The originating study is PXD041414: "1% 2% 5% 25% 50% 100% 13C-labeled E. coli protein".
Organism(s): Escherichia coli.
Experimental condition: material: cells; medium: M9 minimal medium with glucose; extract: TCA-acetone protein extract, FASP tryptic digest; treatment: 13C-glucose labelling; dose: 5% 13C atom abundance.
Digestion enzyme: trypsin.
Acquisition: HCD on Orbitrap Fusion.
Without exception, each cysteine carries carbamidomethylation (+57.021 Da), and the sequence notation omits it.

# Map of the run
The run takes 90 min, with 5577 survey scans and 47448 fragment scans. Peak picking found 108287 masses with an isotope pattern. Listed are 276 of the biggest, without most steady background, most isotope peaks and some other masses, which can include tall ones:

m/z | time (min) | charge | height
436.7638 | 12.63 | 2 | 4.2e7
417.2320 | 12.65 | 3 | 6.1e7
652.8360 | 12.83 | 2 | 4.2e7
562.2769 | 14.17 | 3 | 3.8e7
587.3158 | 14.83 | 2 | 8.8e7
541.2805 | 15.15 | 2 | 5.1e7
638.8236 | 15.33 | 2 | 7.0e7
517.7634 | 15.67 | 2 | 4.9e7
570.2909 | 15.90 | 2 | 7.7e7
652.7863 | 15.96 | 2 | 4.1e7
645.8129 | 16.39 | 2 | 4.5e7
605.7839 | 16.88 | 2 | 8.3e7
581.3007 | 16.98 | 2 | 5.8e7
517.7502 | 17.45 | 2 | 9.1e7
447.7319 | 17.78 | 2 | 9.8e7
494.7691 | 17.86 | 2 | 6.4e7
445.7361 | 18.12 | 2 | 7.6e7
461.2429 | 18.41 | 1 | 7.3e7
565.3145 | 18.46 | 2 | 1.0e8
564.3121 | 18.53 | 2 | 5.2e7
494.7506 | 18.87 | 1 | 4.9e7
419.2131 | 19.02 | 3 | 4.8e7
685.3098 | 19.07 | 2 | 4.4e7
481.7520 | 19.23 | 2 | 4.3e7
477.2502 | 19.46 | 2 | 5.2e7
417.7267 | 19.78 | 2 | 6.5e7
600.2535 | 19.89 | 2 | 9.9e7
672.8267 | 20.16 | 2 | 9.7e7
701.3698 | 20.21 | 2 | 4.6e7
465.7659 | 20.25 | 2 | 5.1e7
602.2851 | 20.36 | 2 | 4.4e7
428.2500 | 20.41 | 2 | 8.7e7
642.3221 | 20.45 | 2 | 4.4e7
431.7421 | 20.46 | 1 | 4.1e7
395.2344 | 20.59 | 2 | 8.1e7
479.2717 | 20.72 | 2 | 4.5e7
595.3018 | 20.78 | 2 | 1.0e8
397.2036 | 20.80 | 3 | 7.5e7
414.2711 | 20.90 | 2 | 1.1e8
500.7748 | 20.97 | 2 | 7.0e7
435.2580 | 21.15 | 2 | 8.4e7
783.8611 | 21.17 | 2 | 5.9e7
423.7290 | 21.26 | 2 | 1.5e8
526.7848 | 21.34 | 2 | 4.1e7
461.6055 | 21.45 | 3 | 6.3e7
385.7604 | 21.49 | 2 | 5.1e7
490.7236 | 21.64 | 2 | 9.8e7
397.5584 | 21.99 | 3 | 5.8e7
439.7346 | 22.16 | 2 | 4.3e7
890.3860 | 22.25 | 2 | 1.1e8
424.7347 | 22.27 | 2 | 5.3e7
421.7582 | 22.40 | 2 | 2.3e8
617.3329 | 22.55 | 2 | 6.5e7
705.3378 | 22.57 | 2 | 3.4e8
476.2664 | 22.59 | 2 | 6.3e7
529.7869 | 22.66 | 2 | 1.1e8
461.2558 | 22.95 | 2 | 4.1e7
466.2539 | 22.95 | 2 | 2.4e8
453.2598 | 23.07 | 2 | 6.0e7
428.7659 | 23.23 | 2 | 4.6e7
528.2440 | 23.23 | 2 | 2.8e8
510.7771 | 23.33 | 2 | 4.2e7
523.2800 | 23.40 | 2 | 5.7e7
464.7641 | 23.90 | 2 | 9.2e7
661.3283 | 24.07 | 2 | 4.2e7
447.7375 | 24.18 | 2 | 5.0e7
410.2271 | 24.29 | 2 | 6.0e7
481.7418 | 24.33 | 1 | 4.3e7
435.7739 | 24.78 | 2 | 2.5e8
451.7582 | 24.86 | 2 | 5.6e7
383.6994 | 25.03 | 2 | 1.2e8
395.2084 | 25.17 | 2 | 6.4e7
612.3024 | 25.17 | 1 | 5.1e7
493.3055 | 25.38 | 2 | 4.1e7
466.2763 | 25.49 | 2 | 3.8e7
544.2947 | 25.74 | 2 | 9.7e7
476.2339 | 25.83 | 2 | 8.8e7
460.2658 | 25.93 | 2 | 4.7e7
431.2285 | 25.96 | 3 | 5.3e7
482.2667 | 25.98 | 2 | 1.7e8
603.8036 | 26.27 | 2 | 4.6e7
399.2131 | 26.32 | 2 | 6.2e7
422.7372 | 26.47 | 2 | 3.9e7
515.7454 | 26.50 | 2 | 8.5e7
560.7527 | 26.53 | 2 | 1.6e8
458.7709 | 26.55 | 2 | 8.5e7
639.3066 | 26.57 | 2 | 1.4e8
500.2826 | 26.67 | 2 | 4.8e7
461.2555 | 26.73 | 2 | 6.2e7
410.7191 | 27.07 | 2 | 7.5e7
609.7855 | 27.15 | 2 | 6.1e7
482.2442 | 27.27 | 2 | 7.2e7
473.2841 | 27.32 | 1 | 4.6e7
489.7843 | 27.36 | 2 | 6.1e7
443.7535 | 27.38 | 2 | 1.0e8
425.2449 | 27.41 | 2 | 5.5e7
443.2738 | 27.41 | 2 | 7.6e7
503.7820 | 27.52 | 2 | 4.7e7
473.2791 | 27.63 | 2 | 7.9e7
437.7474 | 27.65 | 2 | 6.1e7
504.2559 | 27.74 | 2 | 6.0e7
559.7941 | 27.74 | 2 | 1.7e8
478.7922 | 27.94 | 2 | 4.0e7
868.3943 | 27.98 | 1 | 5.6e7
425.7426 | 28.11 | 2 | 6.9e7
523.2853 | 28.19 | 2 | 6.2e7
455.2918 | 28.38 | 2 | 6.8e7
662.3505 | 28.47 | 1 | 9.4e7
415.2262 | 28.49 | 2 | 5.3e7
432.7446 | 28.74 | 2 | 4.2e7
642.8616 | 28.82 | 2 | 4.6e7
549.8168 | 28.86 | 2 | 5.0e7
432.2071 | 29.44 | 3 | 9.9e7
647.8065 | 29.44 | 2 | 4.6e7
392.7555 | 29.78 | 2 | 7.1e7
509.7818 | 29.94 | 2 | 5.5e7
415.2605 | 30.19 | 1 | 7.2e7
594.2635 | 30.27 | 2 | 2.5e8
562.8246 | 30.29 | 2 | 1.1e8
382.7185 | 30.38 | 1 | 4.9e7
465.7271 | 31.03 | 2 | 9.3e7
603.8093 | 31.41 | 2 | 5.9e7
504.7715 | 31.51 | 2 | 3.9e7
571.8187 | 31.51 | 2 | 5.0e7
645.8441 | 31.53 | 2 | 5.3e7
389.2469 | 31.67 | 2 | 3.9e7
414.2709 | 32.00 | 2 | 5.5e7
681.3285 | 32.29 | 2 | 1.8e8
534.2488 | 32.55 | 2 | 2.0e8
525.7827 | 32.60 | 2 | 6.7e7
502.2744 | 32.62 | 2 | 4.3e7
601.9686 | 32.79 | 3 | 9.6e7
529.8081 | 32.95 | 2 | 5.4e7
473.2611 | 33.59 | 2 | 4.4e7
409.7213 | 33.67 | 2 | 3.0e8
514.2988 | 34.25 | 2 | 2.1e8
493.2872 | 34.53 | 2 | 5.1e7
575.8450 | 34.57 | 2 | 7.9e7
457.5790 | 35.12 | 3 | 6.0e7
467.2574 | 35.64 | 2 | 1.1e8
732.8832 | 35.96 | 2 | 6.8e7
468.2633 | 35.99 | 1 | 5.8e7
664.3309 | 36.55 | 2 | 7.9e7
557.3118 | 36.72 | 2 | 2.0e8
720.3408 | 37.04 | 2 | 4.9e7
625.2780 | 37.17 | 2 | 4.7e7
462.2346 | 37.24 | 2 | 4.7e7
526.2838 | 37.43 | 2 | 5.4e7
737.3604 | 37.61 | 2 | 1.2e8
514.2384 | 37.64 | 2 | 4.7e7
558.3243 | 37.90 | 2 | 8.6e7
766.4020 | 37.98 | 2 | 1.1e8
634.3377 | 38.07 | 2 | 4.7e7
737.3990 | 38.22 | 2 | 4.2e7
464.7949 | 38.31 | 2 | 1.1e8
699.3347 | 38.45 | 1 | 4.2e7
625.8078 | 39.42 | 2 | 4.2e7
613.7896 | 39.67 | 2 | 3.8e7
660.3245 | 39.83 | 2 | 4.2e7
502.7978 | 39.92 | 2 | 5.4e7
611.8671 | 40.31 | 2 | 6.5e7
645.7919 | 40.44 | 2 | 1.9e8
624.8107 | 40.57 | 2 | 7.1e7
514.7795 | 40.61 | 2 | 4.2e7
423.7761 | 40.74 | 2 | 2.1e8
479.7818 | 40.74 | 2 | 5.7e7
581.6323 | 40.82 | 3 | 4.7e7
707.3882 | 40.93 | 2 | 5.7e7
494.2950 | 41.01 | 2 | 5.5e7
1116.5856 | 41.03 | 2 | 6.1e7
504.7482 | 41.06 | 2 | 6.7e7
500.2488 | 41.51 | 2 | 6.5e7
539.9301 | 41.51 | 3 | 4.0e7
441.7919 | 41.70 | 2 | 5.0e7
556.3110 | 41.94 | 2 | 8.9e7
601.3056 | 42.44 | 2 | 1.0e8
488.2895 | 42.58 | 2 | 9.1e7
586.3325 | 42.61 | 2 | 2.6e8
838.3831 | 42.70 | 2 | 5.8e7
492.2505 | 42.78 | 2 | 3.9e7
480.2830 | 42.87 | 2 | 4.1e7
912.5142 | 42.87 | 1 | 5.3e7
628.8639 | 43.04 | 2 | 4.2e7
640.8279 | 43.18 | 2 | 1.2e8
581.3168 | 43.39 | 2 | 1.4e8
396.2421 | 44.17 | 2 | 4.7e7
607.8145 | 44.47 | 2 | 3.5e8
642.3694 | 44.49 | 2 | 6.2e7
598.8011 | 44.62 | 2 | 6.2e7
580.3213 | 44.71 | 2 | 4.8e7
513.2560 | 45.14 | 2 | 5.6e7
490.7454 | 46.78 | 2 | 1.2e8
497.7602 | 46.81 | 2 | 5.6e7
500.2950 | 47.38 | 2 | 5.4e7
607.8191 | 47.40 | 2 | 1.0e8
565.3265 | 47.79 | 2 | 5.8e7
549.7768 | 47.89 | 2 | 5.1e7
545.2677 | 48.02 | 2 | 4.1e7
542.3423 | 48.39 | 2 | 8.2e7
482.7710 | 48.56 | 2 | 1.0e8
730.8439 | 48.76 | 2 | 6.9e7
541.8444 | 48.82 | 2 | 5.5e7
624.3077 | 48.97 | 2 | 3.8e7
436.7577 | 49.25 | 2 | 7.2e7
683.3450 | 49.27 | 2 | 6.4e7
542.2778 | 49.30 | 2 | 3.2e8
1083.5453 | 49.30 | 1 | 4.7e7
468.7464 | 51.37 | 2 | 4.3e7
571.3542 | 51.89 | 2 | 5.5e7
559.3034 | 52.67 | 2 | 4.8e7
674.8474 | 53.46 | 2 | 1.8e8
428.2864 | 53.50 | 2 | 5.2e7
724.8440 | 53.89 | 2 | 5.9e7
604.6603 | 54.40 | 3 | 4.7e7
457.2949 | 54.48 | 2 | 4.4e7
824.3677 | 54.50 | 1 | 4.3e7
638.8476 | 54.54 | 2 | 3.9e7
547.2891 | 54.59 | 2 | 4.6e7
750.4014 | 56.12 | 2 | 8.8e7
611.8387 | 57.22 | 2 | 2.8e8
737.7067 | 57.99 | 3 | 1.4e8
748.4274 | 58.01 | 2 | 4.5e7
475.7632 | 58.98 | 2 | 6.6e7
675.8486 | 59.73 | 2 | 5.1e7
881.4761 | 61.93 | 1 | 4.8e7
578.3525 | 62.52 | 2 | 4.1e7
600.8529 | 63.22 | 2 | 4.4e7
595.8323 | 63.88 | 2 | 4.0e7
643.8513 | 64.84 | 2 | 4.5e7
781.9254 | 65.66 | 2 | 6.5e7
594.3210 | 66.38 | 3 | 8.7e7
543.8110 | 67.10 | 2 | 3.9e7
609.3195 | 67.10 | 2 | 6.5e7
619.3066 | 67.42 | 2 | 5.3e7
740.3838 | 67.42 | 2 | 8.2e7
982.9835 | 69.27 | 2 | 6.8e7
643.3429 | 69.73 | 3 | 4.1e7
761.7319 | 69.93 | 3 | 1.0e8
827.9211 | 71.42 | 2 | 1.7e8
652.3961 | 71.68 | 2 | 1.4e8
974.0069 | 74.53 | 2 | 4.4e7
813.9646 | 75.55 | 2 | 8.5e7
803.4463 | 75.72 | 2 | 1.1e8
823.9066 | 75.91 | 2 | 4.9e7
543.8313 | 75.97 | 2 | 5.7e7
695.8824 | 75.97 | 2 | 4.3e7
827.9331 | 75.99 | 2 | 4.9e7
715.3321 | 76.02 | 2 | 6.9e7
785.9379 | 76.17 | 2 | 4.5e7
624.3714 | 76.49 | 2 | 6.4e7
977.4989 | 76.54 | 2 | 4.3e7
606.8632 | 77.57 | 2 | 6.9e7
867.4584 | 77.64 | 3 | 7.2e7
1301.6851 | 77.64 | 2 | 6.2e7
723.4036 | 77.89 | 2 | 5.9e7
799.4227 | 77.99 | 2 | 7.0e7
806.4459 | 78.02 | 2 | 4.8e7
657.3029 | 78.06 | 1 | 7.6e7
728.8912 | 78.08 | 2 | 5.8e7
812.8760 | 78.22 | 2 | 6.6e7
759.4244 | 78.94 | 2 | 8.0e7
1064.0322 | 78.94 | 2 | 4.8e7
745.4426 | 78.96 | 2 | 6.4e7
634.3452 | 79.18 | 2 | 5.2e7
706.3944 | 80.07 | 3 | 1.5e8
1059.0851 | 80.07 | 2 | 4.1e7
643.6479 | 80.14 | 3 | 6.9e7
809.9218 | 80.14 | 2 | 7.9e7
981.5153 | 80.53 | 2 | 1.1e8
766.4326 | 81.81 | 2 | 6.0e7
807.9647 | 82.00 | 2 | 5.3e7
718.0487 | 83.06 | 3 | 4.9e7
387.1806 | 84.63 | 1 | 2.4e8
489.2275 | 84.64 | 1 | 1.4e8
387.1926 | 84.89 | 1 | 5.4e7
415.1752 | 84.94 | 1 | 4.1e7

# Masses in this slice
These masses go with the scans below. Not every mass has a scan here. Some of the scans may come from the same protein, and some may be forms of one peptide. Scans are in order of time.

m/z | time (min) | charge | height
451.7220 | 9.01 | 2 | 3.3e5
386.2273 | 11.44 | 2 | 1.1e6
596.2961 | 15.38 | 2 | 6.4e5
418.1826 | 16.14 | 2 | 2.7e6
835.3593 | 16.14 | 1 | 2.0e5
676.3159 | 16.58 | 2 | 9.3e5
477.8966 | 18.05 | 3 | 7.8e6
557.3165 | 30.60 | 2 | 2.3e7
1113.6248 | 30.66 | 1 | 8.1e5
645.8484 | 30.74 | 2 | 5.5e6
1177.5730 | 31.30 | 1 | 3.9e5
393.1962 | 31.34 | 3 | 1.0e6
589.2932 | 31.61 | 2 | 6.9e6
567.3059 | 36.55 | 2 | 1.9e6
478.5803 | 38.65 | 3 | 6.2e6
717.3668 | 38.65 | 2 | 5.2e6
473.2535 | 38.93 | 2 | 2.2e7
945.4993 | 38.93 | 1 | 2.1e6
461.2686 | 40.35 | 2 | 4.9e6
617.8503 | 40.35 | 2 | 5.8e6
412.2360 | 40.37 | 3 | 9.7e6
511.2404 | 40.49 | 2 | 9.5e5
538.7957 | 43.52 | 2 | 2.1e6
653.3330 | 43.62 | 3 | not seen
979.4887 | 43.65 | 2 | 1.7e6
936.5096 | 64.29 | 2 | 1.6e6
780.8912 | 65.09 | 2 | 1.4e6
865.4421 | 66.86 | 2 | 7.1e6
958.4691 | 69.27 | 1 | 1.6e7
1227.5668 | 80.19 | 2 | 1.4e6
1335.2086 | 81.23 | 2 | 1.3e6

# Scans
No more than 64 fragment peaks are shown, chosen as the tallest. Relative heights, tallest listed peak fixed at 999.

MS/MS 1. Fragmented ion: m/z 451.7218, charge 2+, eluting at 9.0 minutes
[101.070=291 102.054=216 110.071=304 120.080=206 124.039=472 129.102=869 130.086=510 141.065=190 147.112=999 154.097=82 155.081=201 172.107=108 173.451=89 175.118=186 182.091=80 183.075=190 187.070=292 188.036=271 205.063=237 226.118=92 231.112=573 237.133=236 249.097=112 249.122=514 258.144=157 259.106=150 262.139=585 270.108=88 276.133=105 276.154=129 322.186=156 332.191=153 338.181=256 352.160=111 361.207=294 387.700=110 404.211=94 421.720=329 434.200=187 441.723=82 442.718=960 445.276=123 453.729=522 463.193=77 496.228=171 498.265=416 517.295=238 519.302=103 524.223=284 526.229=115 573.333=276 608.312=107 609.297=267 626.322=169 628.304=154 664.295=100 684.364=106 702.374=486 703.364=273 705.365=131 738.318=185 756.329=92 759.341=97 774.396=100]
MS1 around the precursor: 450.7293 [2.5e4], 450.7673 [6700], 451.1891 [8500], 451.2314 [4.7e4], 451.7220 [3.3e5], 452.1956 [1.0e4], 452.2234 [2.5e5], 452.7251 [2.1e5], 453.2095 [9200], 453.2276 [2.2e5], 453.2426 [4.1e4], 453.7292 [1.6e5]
Peptide candidates:
1. EFQHVDK [very high, 99%]
Source protein: Tryptophan biosynthesis protein TrpCF (trpC, P00909)
What each peak is: 147.112 y1, 442.718 prec-H2O^2, 129.102 y1-H2O, 262.139 y2, 249.122 a2, 130.086 y1-NH3, 498.265 y4, 110.071 immonium H, 361.207 y3, 101.070 immonium Q, 524.223 b4-H2O, 609.297 y5-NH3, 102.054 a1, 120.080 immonium F, 738.318 b6-H2O, 626.322 y5, 259.106 b2-H2O, 352.160 int. HVD, 608.312 y5-H2O, 756.329 b6

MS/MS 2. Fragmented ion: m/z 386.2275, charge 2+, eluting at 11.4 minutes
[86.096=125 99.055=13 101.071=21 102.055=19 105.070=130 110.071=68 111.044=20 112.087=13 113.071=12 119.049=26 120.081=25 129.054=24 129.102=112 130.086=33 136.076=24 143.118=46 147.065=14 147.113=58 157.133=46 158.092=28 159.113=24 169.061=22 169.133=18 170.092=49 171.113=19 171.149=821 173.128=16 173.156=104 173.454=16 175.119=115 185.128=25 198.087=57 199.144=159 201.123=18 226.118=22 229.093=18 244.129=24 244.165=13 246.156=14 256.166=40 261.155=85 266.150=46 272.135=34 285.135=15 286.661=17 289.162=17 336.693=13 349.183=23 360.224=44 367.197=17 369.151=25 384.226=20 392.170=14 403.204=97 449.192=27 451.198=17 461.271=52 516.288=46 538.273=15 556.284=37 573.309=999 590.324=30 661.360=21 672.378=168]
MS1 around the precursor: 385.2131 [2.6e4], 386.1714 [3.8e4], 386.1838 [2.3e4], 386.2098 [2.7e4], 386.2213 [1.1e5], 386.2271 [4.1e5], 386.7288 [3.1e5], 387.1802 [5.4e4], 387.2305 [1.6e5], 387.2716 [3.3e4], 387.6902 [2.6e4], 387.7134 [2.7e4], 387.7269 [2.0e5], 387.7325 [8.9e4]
Peptide candidates:
1. VVGINNR [very high, 99%]
Source protein: Tryptophan biosynthesis protein TrpCF (trpC, P00909)
What each peak is: 573.309 y5, 171.149 a2, 672.378 y6, 199.144 b2, 86.096 immonium L/I, 175.119 y1, 403.204 y3, 143.118 int. GI-CO, 516.288 y4, 256.166 b3, 556.284 y5-NH3, 272.135 y2-NH3, 158.092 y1-NH3, 384.226 int. VGIN, 171.113 int. GI, 229.093 int. NN, 289.162 y2, 112.087 immonium R-NH3, 336.693 y6^2

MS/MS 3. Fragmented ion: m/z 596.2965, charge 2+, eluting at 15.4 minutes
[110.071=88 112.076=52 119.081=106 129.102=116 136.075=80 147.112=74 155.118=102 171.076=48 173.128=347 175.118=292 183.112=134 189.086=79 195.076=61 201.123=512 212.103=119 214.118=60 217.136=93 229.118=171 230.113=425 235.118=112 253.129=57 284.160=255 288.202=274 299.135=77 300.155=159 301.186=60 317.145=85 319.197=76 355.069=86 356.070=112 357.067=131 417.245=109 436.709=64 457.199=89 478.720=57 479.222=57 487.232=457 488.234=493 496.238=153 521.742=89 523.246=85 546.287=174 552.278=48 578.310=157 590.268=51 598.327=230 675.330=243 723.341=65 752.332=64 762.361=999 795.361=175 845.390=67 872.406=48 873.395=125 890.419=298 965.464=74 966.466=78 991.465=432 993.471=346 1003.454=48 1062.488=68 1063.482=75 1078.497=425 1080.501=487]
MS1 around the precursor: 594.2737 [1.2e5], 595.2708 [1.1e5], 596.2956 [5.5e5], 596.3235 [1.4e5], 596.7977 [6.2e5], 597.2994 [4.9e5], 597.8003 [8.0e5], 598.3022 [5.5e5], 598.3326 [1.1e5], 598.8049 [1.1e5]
Peptide candidates:
1. ISTQSEEEIR [very high, 99%]
Source protein: Uncharacterized protein YdiZ (ydiZ, P64480)
What each peak is: 762.361 y6, 201.123 b2, 487.232 y8-H2O^2, 991.465 y8, 230.113 int. TQ, 1078.497 y9, 173.128 a2, 890.419 y7, 175.118 y1, 288.202 y2, 284.160 b3-H2O, 675.330 y5, 546.287 y4, 496.238 y8^2, 183.112 b2-H2O, 873.395 y7-NH3, 212.103 int. TQ-H2O, 417.245 y3, 317.145 int. STQ, 189.086 int. ST, 299.135 int. STQ-H2O, 436.709 y7-H2O^2, 872.406 y7-H2O, 171.076 int. ST-H2O

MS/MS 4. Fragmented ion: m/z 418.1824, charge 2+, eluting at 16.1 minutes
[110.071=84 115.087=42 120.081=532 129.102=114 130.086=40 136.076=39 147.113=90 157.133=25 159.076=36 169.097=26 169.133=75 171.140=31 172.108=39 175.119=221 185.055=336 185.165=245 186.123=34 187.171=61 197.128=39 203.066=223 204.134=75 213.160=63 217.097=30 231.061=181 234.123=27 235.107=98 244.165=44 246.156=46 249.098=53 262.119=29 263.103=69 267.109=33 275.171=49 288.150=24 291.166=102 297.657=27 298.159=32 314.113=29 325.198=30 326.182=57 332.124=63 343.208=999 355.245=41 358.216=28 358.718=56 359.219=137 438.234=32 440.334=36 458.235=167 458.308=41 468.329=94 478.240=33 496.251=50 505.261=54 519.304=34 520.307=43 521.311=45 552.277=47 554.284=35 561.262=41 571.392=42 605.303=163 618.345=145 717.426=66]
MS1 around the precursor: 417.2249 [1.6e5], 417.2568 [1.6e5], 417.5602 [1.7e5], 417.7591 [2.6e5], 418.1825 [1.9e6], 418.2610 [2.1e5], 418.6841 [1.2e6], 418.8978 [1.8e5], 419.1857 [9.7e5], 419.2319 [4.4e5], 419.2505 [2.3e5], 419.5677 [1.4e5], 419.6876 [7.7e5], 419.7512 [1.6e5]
Peptide candidates:
1. DDFDPAR [very high, 99%]
Source protein: Tryptophan biosynthesis protein TrpCF (trpC, P00909)
What each peak is: 343.208 y3, 120.081 immonium F, 203.066 a2, 175.119 y1, 231.061 b2, 458.235 y4, 605.303 y5, 235.107 int. DF-CO, 263.103 int. DF, 326.182 y3-NH3, 246.156 y2, 325.198 y3-H2O, 169.097 int. PA

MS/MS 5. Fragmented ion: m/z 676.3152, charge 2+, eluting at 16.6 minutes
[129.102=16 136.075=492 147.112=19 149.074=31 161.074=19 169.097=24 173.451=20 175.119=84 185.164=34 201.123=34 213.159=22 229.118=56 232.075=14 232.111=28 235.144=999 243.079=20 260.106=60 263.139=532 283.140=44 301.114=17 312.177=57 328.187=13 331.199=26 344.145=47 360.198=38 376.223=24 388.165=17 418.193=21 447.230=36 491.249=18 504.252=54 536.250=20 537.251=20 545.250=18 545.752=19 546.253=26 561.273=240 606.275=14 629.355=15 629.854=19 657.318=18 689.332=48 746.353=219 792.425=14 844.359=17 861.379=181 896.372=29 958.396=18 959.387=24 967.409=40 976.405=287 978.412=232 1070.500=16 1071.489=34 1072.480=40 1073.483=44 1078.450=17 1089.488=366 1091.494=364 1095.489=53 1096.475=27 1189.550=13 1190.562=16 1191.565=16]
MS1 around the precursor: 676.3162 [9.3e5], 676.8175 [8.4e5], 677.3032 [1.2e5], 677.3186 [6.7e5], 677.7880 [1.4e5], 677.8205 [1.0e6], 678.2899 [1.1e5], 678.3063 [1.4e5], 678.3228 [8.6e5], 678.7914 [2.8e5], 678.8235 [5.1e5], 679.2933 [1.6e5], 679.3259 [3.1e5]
Peptide candidates:
1. YVLDN(deam)GQGGSGQR [very high, 99%]
Source protein: Tryptophan biosynthesis protein TrpCF (trpC, P00909)
What each peak is: 235.144 a2, 263.139 b2, 136.075 immonium Y, 1089.488 y11, 976.405 y10, 561.273 y6, 746.353 y8, 861.379 y9, 175.119 y1, 229.118 int. LD, 504.252 y5, 689.332 y7, 344.145 int. LDN(deam), 360.198 y3, 447.230 y4, 201.123 int. LD-CO, 1071.489 y11-H2O, 185.164 int. VL-CO, 959.387 y10-NH3, 376.223 b3, 213.159 int. VL, 545.752 y11^2 iso1, 545.250 y11^2, 958.396 y10-H2O, 491.249 b4, 301.114 int. N(deam)GQ, 844.359 y9-NH3, 606.275 b5, 328.187 int. VLD

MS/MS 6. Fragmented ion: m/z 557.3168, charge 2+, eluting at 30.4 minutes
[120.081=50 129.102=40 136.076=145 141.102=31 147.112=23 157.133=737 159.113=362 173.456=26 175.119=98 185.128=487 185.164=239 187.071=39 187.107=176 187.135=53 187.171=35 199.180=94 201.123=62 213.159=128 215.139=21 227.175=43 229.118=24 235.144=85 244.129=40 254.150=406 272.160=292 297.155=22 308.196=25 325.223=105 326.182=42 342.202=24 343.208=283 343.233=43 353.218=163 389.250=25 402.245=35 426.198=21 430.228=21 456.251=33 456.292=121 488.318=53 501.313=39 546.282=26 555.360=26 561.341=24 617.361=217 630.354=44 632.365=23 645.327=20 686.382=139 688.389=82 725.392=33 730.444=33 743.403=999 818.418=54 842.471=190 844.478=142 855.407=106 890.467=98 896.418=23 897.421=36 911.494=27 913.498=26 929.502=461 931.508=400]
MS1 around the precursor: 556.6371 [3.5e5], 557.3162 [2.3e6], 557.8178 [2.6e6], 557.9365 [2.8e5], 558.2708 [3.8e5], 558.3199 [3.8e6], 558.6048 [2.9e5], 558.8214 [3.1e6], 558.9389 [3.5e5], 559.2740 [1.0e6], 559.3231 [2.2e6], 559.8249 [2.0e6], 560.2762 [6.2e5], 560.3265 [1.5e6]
Peptide candidates:
1. ALSVGETLPAR [very high, 99%]
Source protein: Tryptophan biosynthesis protein TrpCF (trpC, P00909)
What each peak is: 743.403 y7, 157.133 a2, 185.128 b2, 929.502 y9, 254.150 b3-H2O, 159.113 int. SV-CO, 272.160 b3, 343.208 y3, 842.471 y8, 187.107 int. SV, 353.218 b4-H2O, 686.382 y6, 456.292 y4, 175.119 y1, 201.123 int. LS, 326.182 y3-NH3, 244.129 int. SVG, 187.071 int. GE, 456.251 y9-H2O^2, 725.392 y7-H2O, 911.494 y9-H2O, 215.139 int. TL

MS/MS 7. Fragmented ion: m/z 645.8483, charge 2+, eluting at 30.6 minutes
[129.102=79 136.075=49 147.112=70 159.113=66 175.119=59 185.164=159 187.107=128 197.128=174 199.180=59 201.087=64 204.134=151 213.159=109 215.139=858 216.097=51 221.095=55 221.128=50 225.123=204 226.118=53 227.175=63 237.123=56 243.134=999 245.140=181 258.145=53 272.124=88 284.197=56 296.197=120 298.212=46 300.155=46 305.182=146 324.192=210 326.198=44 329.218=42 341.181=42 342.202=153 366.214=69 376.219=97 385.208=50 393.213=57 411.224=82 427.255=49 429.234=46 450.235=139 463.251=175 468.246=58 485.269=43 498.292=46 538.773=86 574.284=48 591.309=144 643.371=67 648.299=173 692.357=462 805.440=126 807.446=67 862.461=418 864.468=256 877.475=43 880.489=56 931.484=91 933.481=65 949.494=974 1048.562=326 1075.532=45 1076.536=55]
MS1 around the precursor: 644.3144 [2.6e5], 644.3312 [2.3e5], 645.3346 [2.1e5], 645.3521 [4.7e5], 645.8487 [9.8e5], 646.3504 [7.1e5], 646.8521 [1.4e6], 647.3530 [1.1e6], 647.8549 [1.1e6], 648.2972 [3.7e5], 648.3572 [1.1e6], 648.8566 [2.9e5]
Peptide candidates:
1. ELVSGLTQSATGK [very high, 99%]
Source protein: Uncharacterized protein YdiZ (ydiZ, P64480)
What each peak is: 243.134 b2, 949.494 y10, 215.139 a2, 692.357 y7, 862.461 y9, 1048.562 y11, 324.192 b3-H2O, 225.123 b2-H2O, 463.251 y5, 185.164 int. LV-CO, 342.202 b3, 204.134 y2, 305.182 y3, 591.309 y6, 187.107 y2-NH3, 805.440 y8, 213.159 int. LV, 376.219 y4, 931.484 y10-H2O, 411.224 b4-H2O, 129.102 y1-H2O, 147.112 y1, 468.246 b5-H2O, 258.145 int. SGL, 216.097 int. QS, 574.284 y6-NH3, 429.234 b4

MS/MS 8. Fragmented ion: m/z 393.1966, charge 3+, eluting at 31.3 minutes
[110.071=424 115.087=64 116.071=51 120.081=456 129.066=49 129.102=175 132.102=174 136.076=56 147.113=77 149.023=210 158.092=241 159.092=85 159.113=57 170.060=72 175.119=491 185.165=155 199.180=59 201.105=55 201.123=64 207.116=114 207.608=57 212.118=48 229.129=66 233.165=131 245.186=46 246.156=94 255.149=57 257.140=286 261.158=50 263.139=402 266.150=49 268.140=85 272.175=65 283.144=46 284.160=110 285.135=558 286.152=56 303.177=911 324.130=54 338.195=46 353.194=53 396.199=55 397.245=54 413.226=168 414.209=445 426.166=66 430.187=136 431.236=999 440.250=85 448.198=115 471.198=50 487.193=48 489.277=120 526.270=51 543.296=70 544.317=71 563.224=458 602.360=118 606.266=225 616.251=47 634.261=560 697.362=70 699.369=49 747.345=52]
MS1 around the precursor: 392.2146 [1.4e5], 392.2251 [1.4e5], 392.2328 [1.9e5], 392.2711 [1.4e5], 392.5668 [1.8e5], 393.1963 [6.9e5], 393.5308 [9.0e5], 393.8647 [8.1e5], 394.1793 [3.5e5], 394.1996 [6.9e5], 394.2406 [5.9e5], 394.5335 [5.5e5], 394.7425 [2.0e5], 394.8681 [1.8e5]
Peptide candidates:
1. HFYDALQGAR [very high, 99%]
Source protein: Tryptophan biosynthesis protein TrpCF (trpC, P00909)
What each peak is: 431.236 y4, 303.177 y3, 634.261 b5, 285.135 b2, 175.119 y1, 563.224 b4, 120.081 immonium F, 414.209 y4-NH3, 110.071 immonium H, 257.140 a2, 158.092 y1-NH3, 606.266 a5, 413.226 y4-H2O, 430.187 b3-H2O, 448.198 b3, 246.156 y2, 544.317 y5, 229.129 y2-NH3, 426.166 int. FYD, 207.608 y4-NH3^2, 136.076 immonium Y, 286.152 y3-NH3, 747.345 b6, 129.066 int. GA, 616.251 b5-H2O

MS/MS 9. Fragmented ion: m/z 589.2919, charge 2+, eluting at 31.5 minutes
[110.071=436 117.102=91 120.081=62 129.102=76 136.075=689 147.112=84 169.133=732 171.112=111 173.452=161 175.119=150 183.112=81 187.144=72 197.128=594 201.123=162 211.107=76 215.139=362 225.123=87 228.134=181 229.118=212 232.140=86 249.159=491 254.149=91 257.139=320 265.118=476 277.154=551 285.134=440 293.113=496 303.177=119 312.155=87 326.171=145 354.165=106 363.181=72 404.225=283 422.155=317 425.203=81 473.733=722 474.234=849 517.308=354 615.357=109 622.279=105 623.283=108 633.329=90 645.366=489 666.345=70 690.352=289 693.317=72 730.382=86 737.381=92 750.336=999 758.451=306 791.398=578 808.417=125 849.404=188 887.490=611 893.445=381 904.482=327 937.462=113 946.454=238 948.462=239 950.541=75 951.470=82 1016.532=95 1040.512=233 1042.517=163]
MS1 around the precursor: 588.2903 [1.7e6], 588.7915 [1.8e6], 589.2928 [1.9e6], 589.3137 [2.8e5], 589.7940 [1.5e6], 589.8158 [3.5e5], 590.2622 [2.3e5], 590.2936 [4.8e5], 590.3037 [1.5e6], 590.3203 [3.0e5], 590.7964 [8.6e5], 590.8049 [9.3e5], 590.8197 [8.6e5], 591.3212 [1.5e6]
Same neutral mass as scan 8, at another charge and at about the same time. Recurring here: scan 8's b2, y1 and y3.
Peptide candidates:
1. HFYDALQGAR [very high, 99%]
Source protein: Tryptophan biosynthesis protein TrpCF (trpC, P00909)
What each peak is: 136.075 immonium Y, 285.134 b2, 110.071 immonium H, 893.445 y8, 257.139 a2, 1040.512 y9, 175.119 y1, 303.177 y3, 615.357 y6, 730.382 y7, 120.081 immonium F
Apparently also in the isolation window: IDPVGACVGMR [z=2] - 229.118 b2, 326.171 b3, 363.181 y3, 622.279 y5, 693.317 y6, 750.336 y7, 849.404 y8, 946.454 y9

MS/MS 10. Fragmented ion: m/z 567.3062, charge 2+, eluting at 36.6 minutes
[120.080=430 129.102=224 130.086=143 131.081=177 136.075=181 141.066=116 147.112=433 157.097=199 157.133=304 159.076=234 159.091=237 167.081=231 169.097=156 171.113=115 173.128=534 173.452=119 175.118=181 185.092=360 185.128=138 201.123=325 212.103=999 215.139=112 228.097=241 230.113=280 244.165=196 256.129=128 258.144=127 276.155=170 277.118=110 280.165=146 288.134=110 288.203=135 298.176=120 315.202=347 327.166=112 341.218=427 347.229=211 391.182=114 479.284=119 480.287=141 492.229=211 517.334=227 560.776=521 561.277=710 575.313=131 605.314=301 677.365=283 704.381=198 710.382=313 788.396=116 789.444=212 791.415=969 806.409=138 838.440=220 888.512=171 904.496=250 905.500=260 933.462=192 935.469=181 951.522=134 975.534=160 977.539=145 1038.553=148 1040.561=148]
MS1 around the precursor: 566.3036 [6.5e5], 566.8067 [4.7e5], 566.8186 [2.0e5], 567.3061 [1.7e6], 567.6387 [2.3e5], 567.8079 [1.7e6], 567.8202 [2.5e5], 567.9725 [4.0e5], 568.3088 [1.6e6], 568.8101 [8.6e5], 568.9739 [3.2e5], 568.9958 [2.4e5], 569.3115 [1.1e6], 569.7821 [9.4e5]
Peptide candidates:
1. ASAISVLTDEK [very high, 99%]
Source protein: Tryptophan biosynthesis protein TrpCF (trpC, P00909)
What each peak is: 212.103 b3-H2O, 791.415 y7, 147.112 y1, 605.314 y5, 230.113 b3, 905.500 y8 iso1, 904.496 y8, 159.076 b2, 129.102 y1-H2O, 492.229 y4, 704.381 y6, 131.081 a2, 276.155 y2, 975.534 y9, 130.086 y1-NH3, 258.144 y2-H2O, 141.066 b2-H2O, 391.182 y3

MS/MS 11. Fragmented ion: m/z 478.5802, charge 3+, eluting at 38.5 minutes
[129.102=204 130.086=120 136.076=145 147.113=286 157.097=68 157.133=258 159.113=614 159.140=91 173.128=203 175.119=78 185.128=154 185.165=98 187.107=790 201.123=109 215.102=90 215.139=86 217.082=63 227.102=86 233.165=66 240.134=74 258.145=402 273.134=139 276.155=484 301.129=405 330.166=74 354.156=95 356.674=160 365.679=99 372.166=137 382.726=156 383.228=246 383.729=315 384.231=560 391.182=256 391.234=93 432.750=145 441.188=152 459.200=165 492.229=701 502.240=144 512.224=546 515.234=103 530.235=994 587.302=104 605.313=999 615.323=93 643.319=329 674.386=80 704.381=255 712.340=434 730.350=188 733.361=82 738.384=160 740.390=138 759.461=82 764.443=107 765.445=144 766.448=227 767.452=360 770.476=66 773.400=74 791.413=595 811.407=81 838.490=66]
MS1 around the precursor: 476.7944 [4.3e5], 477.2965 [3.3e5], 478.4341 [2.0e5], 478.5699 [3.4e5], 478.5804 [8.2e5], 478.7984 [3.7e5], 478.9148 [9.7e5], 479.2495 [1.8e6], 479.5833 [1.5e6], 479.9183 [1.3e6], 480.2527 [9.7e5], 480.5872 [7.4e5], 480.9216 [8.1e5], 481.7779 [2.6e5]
Relative to scan 10, the neutral mass is about 300.12 Da heavier. Shared peaks include that scan's y1, y2, y3, y4, y5, y6 and y7. Shifted by that mass: that scan's b2 to 459.200 (b4 here), b3 to 530.235 (b5 here).
Peptide candidates:
1. HYASAISVLTDEK [very high, 99%]
Source protein: Tryptophan biosynthesis protein TrpCF (trpC, P00909)
What each peak is: 605.313 y5, 530.235 b5, 187.107 int. SV, 492.229 y4, 159.113 int. SV-CO, 791.413 y7, 512.224 b5-H2O, 276.155 y2, 712.340 b7-H2O, 301.129 b2, 258.145 y2-H2O, 643.319 b6, 147.113 y1, 157.133 int. AI-CO, 391.182 y3, 704.381 y6, 129.102 y1-H2O, 173.128 int. IS-CO, 730.350 b7, 459.200 b4, 356.674 b7-H2O^2, 185.128 int. AI, 441.188 b4-H2O, 136.076 immonium Y, 502.240 a5, 273.134 a2, 372.166 b3, 130.086 y1-NH3, 201.123 int. IS, 587.302 y5-H2O, 365.679 b7^2, 354.156 b3-H2O, 615.323 a6, 215.139 int. LT, 811.407 b8-H2O, 773.400 y7-H2O, 330.166 int. LTD, 217.082 int. TD

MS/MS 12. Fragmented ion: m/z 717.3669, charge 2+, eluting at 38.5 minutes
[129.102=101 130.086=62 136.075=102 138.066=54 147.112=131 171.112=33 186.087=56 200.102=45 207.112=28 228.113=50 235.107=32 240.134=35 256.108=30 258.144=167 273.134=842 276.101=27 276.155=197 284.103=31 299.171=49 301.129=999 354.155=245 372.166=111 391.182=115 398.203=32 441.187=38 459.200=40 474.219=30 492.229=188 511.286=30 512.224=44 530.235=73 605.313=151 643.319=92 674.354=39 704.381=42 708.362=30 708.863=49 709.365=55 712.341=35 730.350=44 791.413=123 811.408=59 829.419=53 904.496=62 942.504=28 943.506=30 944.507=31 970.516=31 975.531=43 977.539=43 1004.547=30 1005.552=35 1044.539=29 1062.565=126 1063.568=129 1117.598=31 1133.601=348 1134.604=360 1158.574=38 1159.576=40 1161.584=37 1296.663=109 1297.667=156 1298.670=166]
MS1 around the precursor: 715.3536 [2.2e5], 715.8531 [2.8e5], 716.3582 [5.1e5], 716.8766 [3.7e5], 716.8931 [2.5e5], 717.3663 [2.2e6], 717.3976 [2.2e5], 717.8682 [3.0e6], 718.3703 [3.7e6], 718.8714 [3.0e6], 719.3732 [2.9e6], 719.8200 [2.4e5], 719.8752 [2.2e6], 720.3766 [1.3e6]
Same neutral mass as scan 11, at another charge and at about the same time. The peaks in common include that scan's b7, y1, y2, y3, y4, y5, y6 and y7.
Peptide candidates:
1. HYASAISVLTDEK [very high, 99%]
Source protein: Tryptophan biosynthesis protein TrpCF (trpC, P00909)
What each peak is: 301.129 b2, 273.134 a2, 1134.604 y11 iso1, 1133.601 y11, 354.155 b3-H2O, 276.155 y2, 492.229 y4, 258.144 y2-H2O, 1298.670 y12 iso2, 1297.667 y12 iso1, 605.313 y5, 147.112 y1, 1063.568 y10 iso1, 1062.565 y10, 791.413 y7, 391.182 y3, 372.166 b3, 1296.663 y12, 136.075 immonium Y, 129.102 y1-H2O, 643.319 b6, 530.235 b5, 130.086 y1-NH3, 904.496 y8, 811.408 b8-H2O, 709.365 prec-H2O^2 iso2, 829.419 b8, 708.863 prec-H2O^2 iso1, 730.350 b7, 512.224 b5-H2O, 975.531 y9, 704.381 y6, 1159.576 b11 iso1, 459.200 b4, 441.187 b4-H2O, 1158.574 b11, 712.341 b7-H2O, 235.107 int. YA, 944.507 b9 iso2, 943.506 b9 iso1, 474.219 y4-H2O, 708.362 prec-H2O^2, 207.112 int. YA-CO, 942.504 b9

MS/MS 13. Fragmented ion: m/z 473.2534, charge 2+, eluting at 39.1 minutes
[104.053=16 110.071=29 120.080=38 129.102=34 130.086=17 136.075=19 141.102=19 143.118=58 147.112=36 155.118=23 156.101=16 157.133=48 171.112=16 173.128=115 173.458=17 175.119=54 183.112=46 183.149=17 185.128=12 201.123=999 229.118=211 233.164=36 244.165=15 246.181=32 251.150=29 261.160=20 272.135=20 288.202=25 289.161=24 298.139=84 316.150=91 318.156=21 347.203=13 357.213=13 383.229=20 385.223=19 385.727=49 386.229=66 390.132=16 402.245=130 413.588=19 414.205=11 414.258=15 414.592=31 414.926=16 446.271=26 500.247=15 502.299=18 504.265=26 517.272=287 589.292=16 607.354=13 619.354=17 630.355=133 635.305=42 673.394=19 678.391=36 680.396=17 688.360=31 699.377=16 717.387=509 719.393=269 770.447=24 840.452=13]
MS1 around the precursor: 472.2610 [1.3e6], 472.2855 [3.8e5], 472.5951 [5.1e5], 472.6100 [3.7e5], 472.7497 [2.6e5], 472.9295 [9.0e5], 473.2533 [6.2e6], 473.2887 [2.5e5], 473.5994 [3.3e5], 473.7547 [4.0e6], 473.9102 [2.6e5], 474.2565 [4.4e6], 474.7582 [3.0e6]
Peptide candidates:
1. DLSIDLNR [very high, 99%]
Source protein: Tryptophan biosynthesis protein TrpCF (trpC, P00909)
What each peak is: 201.123 a2, 717.387 y6, 517.272 y4, 229.118 b2, 630.355 y5, 402.245 y3, 316.150 b3, 298.139 b3-H2O, 175.119 y1, 289.161 y2, 272.135 y2-NH3, 385.223 y3-NH3, 699.377 y6-H2O, 500.247 y4-NH3

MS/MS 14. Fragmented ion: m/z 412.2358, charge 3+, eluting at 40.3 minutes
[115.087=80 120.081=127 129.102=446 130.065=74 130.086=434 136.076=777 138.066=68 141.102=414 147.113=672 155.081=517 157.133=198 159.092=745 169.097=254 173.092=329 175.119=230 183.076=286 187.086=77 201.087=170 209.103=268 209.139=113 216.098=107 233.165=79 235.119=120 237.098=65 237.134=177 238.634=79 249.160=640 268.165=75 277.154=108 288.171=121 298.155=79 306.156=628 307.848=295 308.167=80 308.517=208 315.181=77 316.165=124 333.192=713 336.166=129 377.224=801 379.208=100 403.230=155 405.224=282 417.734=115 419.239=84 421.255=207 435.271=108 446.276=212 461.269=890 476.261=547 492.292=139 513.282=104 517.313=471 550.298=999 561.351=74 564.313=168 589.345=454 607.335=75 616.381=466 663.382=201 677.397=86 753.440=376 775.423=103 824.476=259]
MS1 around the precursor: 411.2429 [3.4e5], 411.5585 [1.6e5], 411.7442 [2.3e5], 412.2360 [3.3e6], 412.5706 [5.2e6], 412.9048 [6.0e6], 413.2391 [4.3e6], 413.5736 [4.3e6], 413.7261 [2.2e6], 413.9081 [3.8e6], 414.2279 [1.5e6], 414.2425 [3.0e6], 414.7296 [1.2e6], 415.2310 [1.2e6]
Peptide candidates:
1. EALPAHVAIWK [very high, 99%]
Source protein: Tryptophan biosynthesis protein TrpCF (trpC, P00909)
What each peak is: 461.269 y8^2, 377.224 y6^2, 159.092 immonium W, 333.192 y2, 147.113 y1, 306.156 int. PAH, 476.261 int. PAHVA, 517.313 y4, 616.381 y5, 589.345 int. PAHVAI, 129.102 y1-H2O, 130.086 y1-NH3, 753.440 y6, 173.092 a2, 307.848 y8^3, 183.076 b2-H2O, 405.224 int. PAHV, 824.476 y7, 446.276 y3, 421.255 int. HVAI, 201.087 b2, 316.165 y2-NH3, 379.208 int. AHVA, 419.239 int. LPAH, 315.181 y2-H2O

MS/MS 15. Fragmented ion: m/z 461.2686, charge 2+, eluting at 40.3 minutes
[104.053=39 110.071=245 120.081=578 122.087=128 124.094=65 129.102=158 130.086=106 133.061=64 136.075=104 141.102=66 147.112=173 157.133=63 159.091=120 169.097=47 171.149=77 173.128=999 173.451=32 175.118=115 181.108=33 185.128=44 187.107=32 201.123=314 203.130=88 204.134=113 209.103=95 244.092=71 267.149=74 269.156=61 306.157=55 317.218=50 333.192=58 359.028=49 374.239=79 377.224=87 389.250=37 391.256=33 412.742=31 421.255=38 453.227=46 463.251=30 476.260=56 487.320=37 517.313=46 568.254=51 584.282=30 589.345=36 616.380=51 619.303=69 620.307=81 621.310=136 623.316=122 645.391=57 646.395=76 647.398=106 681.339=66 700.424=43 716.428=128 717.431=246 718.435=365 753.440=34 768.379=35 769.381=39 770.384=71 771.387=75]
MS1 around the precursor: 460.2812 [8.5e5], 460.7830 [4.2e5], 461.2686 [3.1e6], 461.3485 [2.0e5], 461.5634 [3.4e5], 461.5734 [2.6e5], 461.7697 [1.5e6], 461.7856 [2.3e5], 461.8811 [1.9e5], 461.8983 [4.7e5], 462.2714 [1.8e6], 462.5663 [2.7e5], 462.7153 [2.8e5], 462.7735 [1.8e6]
Compared with scan 14, this peptide measures about 313.16 Da lighter. The two peak together, so the shorter may have broken off the longer in the ion source. Shared peaks include that scan's y1, y2, y4, y5, y6 and y6^2.
Peptide candidates:
1. PAHVAIWK [high, 95%]
Source protein: Tryptophan biosynthesis protein TrpCF (trpC, P00909)
What each peak is: 110.071 immonium H, 147.112 y1, 129.102 y1-H2O, 159.091 immonium W, 130.086 y1-NH3, 377.224 y6^2, 141.102 a2, 333.192 y2, 476.260 b5, 306.157 b3, 616.380 y5, 169.097 b2, 517.313 y4, 589.345 b6, 753.440 y6, 412.742 y7^2

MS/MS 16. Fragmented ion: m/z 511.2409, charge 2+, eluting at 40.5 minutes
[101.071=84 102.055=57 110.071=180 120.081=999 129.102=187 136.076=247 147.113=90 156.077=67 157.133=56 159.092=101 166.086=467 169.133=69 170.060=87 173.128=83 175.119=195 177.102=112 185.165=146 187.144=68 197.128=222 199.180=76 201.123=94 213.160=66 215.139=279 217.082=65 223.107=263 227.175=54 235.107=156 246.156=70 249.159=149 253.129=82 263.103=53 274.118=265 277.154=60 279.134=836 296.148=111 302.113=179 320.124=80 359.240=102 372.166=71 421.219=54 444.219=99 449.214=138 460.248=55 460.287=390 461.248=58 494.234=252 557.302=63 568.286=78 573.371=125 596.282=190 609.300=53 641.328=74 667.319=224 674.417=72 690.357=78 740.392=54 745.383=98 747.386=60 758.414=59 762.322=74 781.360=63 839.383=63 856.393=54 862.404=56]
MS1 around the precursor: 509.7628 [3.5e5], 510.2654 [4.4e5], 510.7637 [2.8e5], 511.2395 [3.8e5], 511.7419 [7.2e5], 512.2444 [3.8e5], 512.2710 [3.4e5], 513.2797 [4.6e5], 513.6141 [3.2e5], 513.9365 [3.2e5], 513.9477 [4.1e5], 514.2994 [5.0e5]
Peptide candidates:
1. ELSHFANGF [low, 55%]
Source protein: Tryptophan biosynthesis protein TrpCF (trpC, P00909), if the peptide is right
What each peak is: 120.081 immonium F, 166.086 y1, 215.139 a2, 223.107 y2, 667.319 b6-H2O, 596.282 b5-H2O, 110.071 immonium H, 449.214 b4-H2O, 320.124 y3-NH3, 762.322 y7-NH3, 372.166 int. SHF, 781.360 b7-H2O, 839.383 b8-NH3, 102.055 a1, 856.393 b8

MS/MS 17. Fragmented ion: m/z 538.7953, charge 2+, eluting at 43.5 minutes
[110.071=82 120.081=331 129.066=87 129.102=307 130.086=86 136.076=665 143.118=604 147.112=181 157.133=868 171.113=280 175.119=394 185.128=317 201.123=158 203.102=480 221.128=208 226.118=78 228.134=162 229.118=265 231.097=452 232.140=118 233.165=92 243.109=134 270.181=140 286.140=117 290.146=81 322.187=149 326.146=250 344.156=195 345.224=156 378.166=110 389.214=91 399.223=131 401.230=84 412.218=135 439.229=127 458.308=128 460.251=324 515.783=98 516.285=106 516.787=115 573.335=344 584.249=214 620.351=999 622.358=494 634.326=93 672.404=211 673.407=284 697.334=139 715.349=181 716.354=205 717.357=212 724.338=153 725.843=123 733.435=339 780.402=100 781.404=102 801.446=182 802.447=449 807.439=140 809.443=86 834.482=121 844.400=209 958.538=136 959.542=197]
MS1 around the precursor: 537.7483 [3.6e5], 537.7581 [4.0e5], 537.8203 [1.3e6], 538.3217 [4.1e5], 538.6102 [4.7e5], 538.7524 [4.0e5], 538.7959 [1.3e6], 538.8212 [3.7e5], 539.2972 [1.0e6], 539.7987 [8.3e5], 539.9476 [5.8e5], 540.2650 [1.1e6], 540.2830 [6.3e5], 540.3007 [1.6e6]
Peptide candidates:
1. AGNTIGQLFR [very high, 99%]
Source protein: Chorismate synthase (aroC, P12008)
What each peak is: 620.351 y5, 175.119 y1, 733.435 y6, 120.081 immonium F, 326.146 b4-H2O, 344.156 b4, 322.187 y2, 243.109 b3, 439.229 b5-H2O, 834.482 y7, 129.066 b2

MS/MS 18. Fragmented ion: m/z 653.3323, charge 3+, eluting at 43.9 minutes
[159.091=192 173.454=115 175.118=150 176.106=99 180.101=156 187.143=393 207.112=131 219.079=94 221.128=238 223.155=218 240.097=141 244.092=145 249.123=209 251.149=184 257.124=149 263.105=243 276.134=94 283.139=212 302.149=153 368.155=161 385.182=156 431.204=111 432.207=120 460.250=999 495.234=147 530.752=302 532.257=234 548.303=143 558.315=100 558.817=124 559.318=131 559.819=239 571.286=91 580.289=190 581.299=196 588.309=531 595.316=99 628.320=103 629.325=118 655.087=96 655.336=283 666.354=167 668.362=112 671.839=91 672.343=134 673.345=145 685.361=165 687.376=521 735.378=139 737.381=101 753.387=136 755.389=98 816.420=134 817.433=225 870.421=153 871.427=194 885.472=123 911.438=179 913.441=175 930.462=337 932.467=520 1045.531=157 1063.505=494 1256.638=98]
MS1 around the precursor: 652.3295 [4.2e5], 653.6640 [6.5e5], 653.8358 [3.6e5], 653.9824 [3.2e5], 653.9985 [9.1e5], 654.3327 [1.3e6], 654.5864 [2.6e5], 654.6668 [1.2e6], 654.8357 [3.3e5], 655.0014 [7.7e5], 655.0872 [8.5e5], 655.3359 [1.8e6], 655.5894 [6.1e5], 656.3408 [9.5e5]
Peptide candidates:
1. QQQPLASFQNEVQPSTR [high, 90%]
Source protein: Tryptophan biosynthesis protein TrpCF (trpC, P00909)
What each peak is: 460.250 y4, 588.309 y5, 687.376 y6, 930.462 y8, 913.441 y8-NH3, 666.354 b6, 368.155 b3-NH3, 385.182 b3, 175.118 y1, 257.124 b2, 240.097 b2-NH3, 735.378 b7-H2O, 753.387 b7, 816.420 y7, 595.316 b5, 571.286 y5-NH3

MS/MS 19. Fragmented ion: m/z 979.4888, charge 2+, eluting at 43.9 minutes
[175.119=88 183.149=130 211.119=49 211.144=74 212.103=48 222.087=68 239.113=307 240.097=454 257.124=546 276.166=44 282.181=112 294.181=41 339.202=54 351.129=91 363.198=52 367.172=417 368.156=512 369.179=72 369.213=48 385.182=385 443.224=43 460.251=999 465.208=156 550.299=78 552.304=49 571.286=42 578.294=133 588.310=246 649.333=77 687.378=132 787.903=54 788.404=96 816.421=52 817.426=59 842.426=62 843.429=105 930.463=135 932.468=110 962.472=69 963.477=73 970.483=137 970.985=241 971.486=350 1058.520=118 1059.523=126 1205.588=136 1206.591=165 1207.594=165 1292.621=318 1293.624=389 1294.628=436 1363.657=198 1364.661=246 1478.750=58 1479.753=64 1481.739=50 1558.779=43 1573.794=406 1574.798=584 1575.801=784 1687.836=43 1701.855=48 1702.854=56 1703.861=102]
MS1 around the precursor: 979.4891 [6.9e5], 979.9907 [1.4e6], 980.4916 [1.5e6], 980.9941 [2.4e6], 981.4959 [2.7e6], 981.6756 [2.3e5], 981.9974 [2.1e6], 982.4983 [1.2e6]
Same neutral mass as scan 18, at another charge and at about the same time. Recurring here: scan 18's b2, b3, y1, y4, y5, y6, y7 and y8.
Peptide candidates:
1. QQQPLASFQNEVQPSTR [very high, 99%]
Source protein: Tryptophan biosynthesis protein TrpCF (trpC, P00909)
What each peak is: 460.251 y4, 1575.801 y14 iso2, 1574.798 y14 iso1, 257.124 b2, 368.156 b3-NH3, 240.097 b2-NH3, 1294.628 y11 iso2, 367.172 b3-H2O, 1573.794 y14, 1293.624 y11 iso1, 385.182 b3, 971.486 prec-H2O^2 iso2, 1292.621 y11, 239.113 b2-H2O, 588.310 y5, 1364.661 y12 iso1, 970.985 prec-H2O^2 iso1, 1363.657 y12, 1207.594 y10 iso2, 1206.591 y10 iso1, 465.208 b4-NH3, 970.483 prec-H2O^2, 1205.588 y10, 930.463 y8, 578.294 b5-NH3, 687.378 y6, 183.149 int. PL-CO, 1059.523 y9 iso1, 1058.520 y9, 282.181 int. PLA, 1703.861 y15 iso2, 175.119 y1, 649.333 b6-NH3, 211.144 int. PL, 842.426 y15-H2O^2, 1702.854 y15 iso1, 339.202 int. QPL, 816.421 y7, 363.198 y3, 1701.855 y15, 369.213 int. PLAS, 276.166 y2, 443.224 y4-NH3, 571.286 y5-NH3

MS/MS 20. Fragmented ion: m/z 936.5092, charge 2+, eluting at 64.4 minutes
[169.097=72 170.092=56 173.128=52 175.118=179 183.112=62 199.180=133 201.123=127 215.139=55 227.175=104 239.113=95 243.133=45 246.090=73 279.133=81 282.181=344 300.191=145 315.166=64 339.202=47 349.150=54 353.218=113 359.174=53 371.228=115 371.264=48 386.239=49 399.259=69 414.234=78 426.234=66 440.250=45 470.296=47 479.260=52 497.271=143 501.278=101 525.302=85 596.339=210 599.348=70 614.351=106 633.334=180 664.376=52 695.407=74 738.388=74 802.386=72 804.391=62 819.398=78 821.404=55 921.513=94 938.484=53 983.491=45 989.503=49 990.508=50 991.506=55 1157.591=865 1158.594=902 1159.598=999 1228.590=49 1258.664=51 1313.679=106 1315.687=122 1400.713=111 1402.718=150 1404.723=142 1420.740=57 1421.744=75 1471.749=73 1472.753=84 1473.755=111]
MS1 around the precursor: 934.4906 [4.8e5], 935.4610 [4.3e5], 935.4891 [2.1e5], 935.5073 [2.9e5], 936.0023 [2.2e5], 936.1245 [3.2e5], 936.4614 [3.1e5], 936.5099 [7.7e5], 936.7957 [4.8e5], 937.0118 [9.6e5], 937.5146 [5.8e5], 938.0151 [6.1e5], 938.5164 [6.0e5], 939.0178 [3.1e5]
Peptide candidates:
1. VTVVASGVPAGLGEPVFDR via the M+2 peak [very high, 99%]
Source protein: Chorismate synthase (aroC, P12008)
What each peak is: 1159.598 y11 iso2, 1158.594 y11 iso1, 1157.591 y11, 282.181 b3-H2O, 596.339 b7-H2O, 633.334 y5, 175.118 y1, 300.191 b3, 201.123 b2, 371.228 int. TVVA, 1400.713 y14, 1473.755 y15 iso2, 614.351 b7, 1313.679 y13, 1472.753 y15 iso1, 819.398 y7, 695.407 b8-H2O, 1471.749 y15, 399.259 b4, 315.166 int. VASG, 183.112 b2-H2O, 991.506 y9 iso2, 173.128 a2, 990.508 y9 iso1, 989.503 y9, 371.264 a4, 470.296 b5, 339.202 int. PAGL

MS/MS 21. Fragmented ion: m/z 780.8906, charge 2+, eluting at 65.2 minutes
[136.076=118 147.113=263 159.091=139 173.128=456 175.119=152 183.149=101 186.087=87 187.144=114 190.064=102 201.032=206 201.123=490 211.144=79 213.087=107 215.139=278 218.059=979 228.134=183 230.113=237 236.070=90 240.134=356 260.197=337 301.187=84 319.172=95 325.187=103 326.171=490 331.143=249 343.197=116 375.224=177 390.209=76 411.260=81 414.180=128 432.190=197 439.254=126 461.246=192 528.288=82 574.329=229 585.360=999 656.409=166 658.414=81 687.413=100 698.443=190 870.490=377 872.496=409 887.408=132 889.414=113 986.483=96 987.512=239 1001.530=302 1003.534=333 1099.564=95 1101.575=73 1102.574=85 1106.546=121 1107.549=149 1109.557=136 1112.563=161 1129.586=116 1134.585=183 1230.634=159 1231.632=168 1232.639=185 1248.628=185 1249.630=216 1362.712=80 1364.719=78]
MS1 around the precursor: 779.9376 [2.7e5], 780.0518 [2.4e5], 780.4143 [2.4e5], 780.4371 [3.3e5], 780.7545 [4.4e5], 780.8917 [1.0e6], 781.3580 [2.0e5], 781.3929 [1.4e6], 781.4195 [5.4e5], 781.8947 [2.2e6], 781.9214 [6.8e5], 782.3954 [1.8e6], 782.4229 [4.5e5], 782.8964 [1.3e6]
Peptide candidates:
1. GCLTQMGDIPLDIK [very high, 99%]
Source protein: Chorismate synthase (aroC, P12008)
What each peak is: 585.360 y5, 218.059 b2, 326.171 int. DIP, 870.490 y8, 260.197 y2, 1001.530 y9, 147.113 y1, 331.143 b3, 432.190 b4, 698.443 y6, 1232.639 y11 iso2, 375.224 y3, 1231.632 y11 iso1, 1112.563 y10-NH3, 1230.634 y11, 414.180 b4-H2O, 439.254 int. DIPL, 343.197 int. LTQ, 1129.586 y10, 325.187 int. LTQ-H2O, 190.064 a2

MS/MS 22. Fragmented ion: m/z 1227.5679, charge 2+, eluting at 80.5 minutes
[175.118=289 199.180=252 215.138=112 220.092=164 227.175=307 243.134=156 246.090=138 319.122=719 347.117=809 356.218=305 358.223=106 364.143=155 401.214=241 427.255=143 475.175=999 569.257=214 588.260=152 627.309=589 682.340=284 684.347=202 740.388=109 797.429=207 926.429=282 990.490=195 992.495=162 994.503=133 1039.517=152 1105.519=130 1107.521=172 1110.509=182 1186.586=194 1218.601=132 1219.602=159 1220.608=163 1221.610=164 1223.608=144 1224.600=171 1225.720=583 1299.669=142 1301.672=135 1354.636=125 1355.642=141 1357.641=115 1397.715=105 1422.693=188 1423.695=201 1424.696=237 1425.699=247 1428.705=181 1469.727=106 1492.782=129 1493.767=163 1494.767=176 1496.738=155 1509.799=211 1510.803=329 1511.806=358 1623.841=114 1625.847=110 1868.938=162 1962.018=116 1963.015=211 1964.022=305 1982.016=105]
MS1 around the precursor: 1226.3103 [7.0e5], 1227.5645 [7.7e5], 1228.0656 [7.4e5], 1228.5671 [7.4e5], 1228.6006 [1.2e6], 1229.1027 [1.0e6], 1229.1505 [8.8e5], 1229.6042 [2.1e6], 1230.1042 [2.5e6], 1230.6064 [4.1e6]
Peptide candidates:
1. YYQADACLLMLSVLDDDQYR via the M+2 peak [low, 60%]
Source protein: Tryptophan biosynthesis protein TrpCF (trpC, P00909), if the peptide is right
What each peak is: 175.118 y1, 1110.509 y9, 1223.608 y10, 1355.642 y11 iso1, 1354.636 y11

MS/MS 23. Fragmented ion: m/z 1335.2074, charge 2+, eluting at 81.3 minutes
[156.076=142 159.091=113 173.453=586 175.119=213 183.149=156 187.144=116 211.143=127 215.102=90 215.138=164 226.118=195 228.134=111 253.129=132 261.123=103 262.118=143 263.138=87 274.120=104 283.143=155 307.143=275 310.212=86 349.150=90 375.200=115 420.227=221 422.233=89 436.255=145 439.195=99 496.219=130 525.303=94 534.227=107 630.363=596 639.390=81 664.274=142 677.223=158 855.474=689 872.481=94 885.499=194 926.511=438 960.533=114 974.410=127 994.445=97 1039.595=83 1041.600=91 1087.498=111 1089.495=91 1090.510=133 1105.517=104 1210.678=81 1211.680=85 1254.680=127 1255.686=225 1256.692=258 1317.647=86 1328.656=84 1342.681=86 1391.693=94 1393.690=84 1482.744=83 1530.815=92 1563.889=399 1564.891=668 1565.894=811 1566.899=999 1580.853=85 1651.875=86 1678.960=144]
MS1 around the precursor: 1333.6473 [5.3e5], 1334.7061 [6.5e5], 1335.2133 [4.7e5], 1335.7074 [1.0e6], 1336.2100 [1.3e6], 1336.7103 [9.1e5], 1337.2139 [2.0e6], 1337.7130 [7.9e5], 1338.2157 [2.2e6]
Peptide candidates:
1. YFQGSFNFLPIVSQIAPQPILCK via the M+2 peak [high, 90%]
Source protein: Tryptophan biosynthesis protein TrpCF (trpC, P00909)
What each peak is: 1566.899 y14 iso3, 1565.894 y14 iso2, 855.474 y7, 1564.891 y14 iso1, 630.363 y5, 926.511 y8, 1563.889 y14, 307.143 y2, 1256.692 y11 iso2, 1255.686 y11 iso1, 420.227 y3, 283.143 a2, 436.255 int. PQPI, 496.219 b4, 1254.680 y11, 974.410 b8-NH3, 375.200 int. NFL, 960.533 y17-H2O^2, 439.195 b3, 525.303 int. PIVSQ, 349.150 int. SFN, 310.212 int. PIV, 1039.595 y9, 1482.744 b13-H2O

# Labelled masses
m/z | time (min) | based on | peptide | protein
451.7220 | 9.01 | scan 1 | EFQHVDK | trpC
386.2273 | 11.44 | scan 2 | VVGINNR | trpC
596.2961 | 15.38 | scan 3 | ISTQSEEEIR | ydiZ
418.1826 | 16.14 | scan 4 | DDFDPAR | trpC
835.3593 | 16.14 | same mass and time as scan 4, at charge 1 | DDFDPAR | trpC
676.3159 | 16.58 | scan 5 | YVLDN(deam)GQGGSGQR | trpC
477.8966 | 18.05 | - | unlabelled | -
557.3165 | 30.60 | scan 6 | ALSVGETLPAR | trpC
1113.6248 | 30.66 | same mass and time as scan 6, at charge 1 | ALSVGETLPAR | trpC
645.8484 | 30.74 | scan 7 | ELVSGLTQSATGK | ydiZ
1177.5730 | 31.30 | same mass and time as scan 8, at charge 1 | HFYDALQGAR | trpC
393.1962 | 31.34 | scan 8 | HFYDALQGAR | trpC
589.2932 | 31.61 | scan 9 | HFYDALQGAR | trpC
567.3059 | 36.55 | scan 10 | ASAISVLTDEK | trpC
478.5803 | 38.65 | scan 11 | HYASAISVLTDEK | trpC
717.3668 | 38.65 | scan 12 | HYASAISVLTDEK | trpC
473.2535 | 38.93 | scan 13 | DLSIDLNR | trpC
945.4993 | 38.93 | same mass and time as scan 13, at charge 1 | DLSIDLNR | trpC
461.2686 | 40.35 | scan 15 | PAHVAIWK | trpC
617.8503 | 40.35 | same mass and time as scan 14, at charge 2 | EALPAHVAIWK | trpC
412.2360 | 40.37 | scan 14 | EALPAHVAIWK | trpC
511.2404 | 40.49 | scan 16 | ELSHFANGF (uncertain) | trpC, if the peptide is right
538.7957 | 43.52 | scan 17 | AGNTIGQLFR | aroC
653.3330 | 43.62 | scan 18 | QQQPLASFQNEVQPSTR | trpC
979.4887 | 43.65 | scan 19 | QQQPLASFQNEVQPSTR | trpC
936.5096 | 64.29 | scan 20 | VTVVASGVPAGLGEPVFDR via the M+2 peak | aroC
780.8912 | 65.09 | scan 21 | GCLTQMGDIPLDIK | aroC
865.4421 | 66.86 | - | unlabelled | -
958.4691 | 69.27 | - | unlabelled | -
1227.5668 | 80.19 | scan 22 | YYQADACLLMLSVLDDDQYR via the M+2 peak (uncertain) | trpC, if the peptide is right
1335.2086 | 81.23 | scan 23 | YFQGSFNFLPIVSQIAPQPILCK via the M+2 peak | trpC

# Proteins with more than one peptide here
- Scans 1, 2, 4, 5, 6, 8, 9, 10, 11, 12, 13, 14, 15, 18, 19 and 23: 13 peptides of Tryptophan biosynthesis protein TrpCF (trpC, P00909). These scans cover residues 22-48, 67-73, 80-115, 181-187, 191-198 and 348-389 of its 453 residues. Scans 16 and 22 may belong here too.
- Scans 3 and 7: 2 peptides of Uncharacterized protein YdiZ (ydiZ, P64480). These scans cover residues 57-79 of its 96 residues.
- Scans 17, 20 and 21: 3 peptides of Chorismate synthase (aroC, P12008). These scans cover residues 2-11, 155-168 and 207-225 of its 361 residues.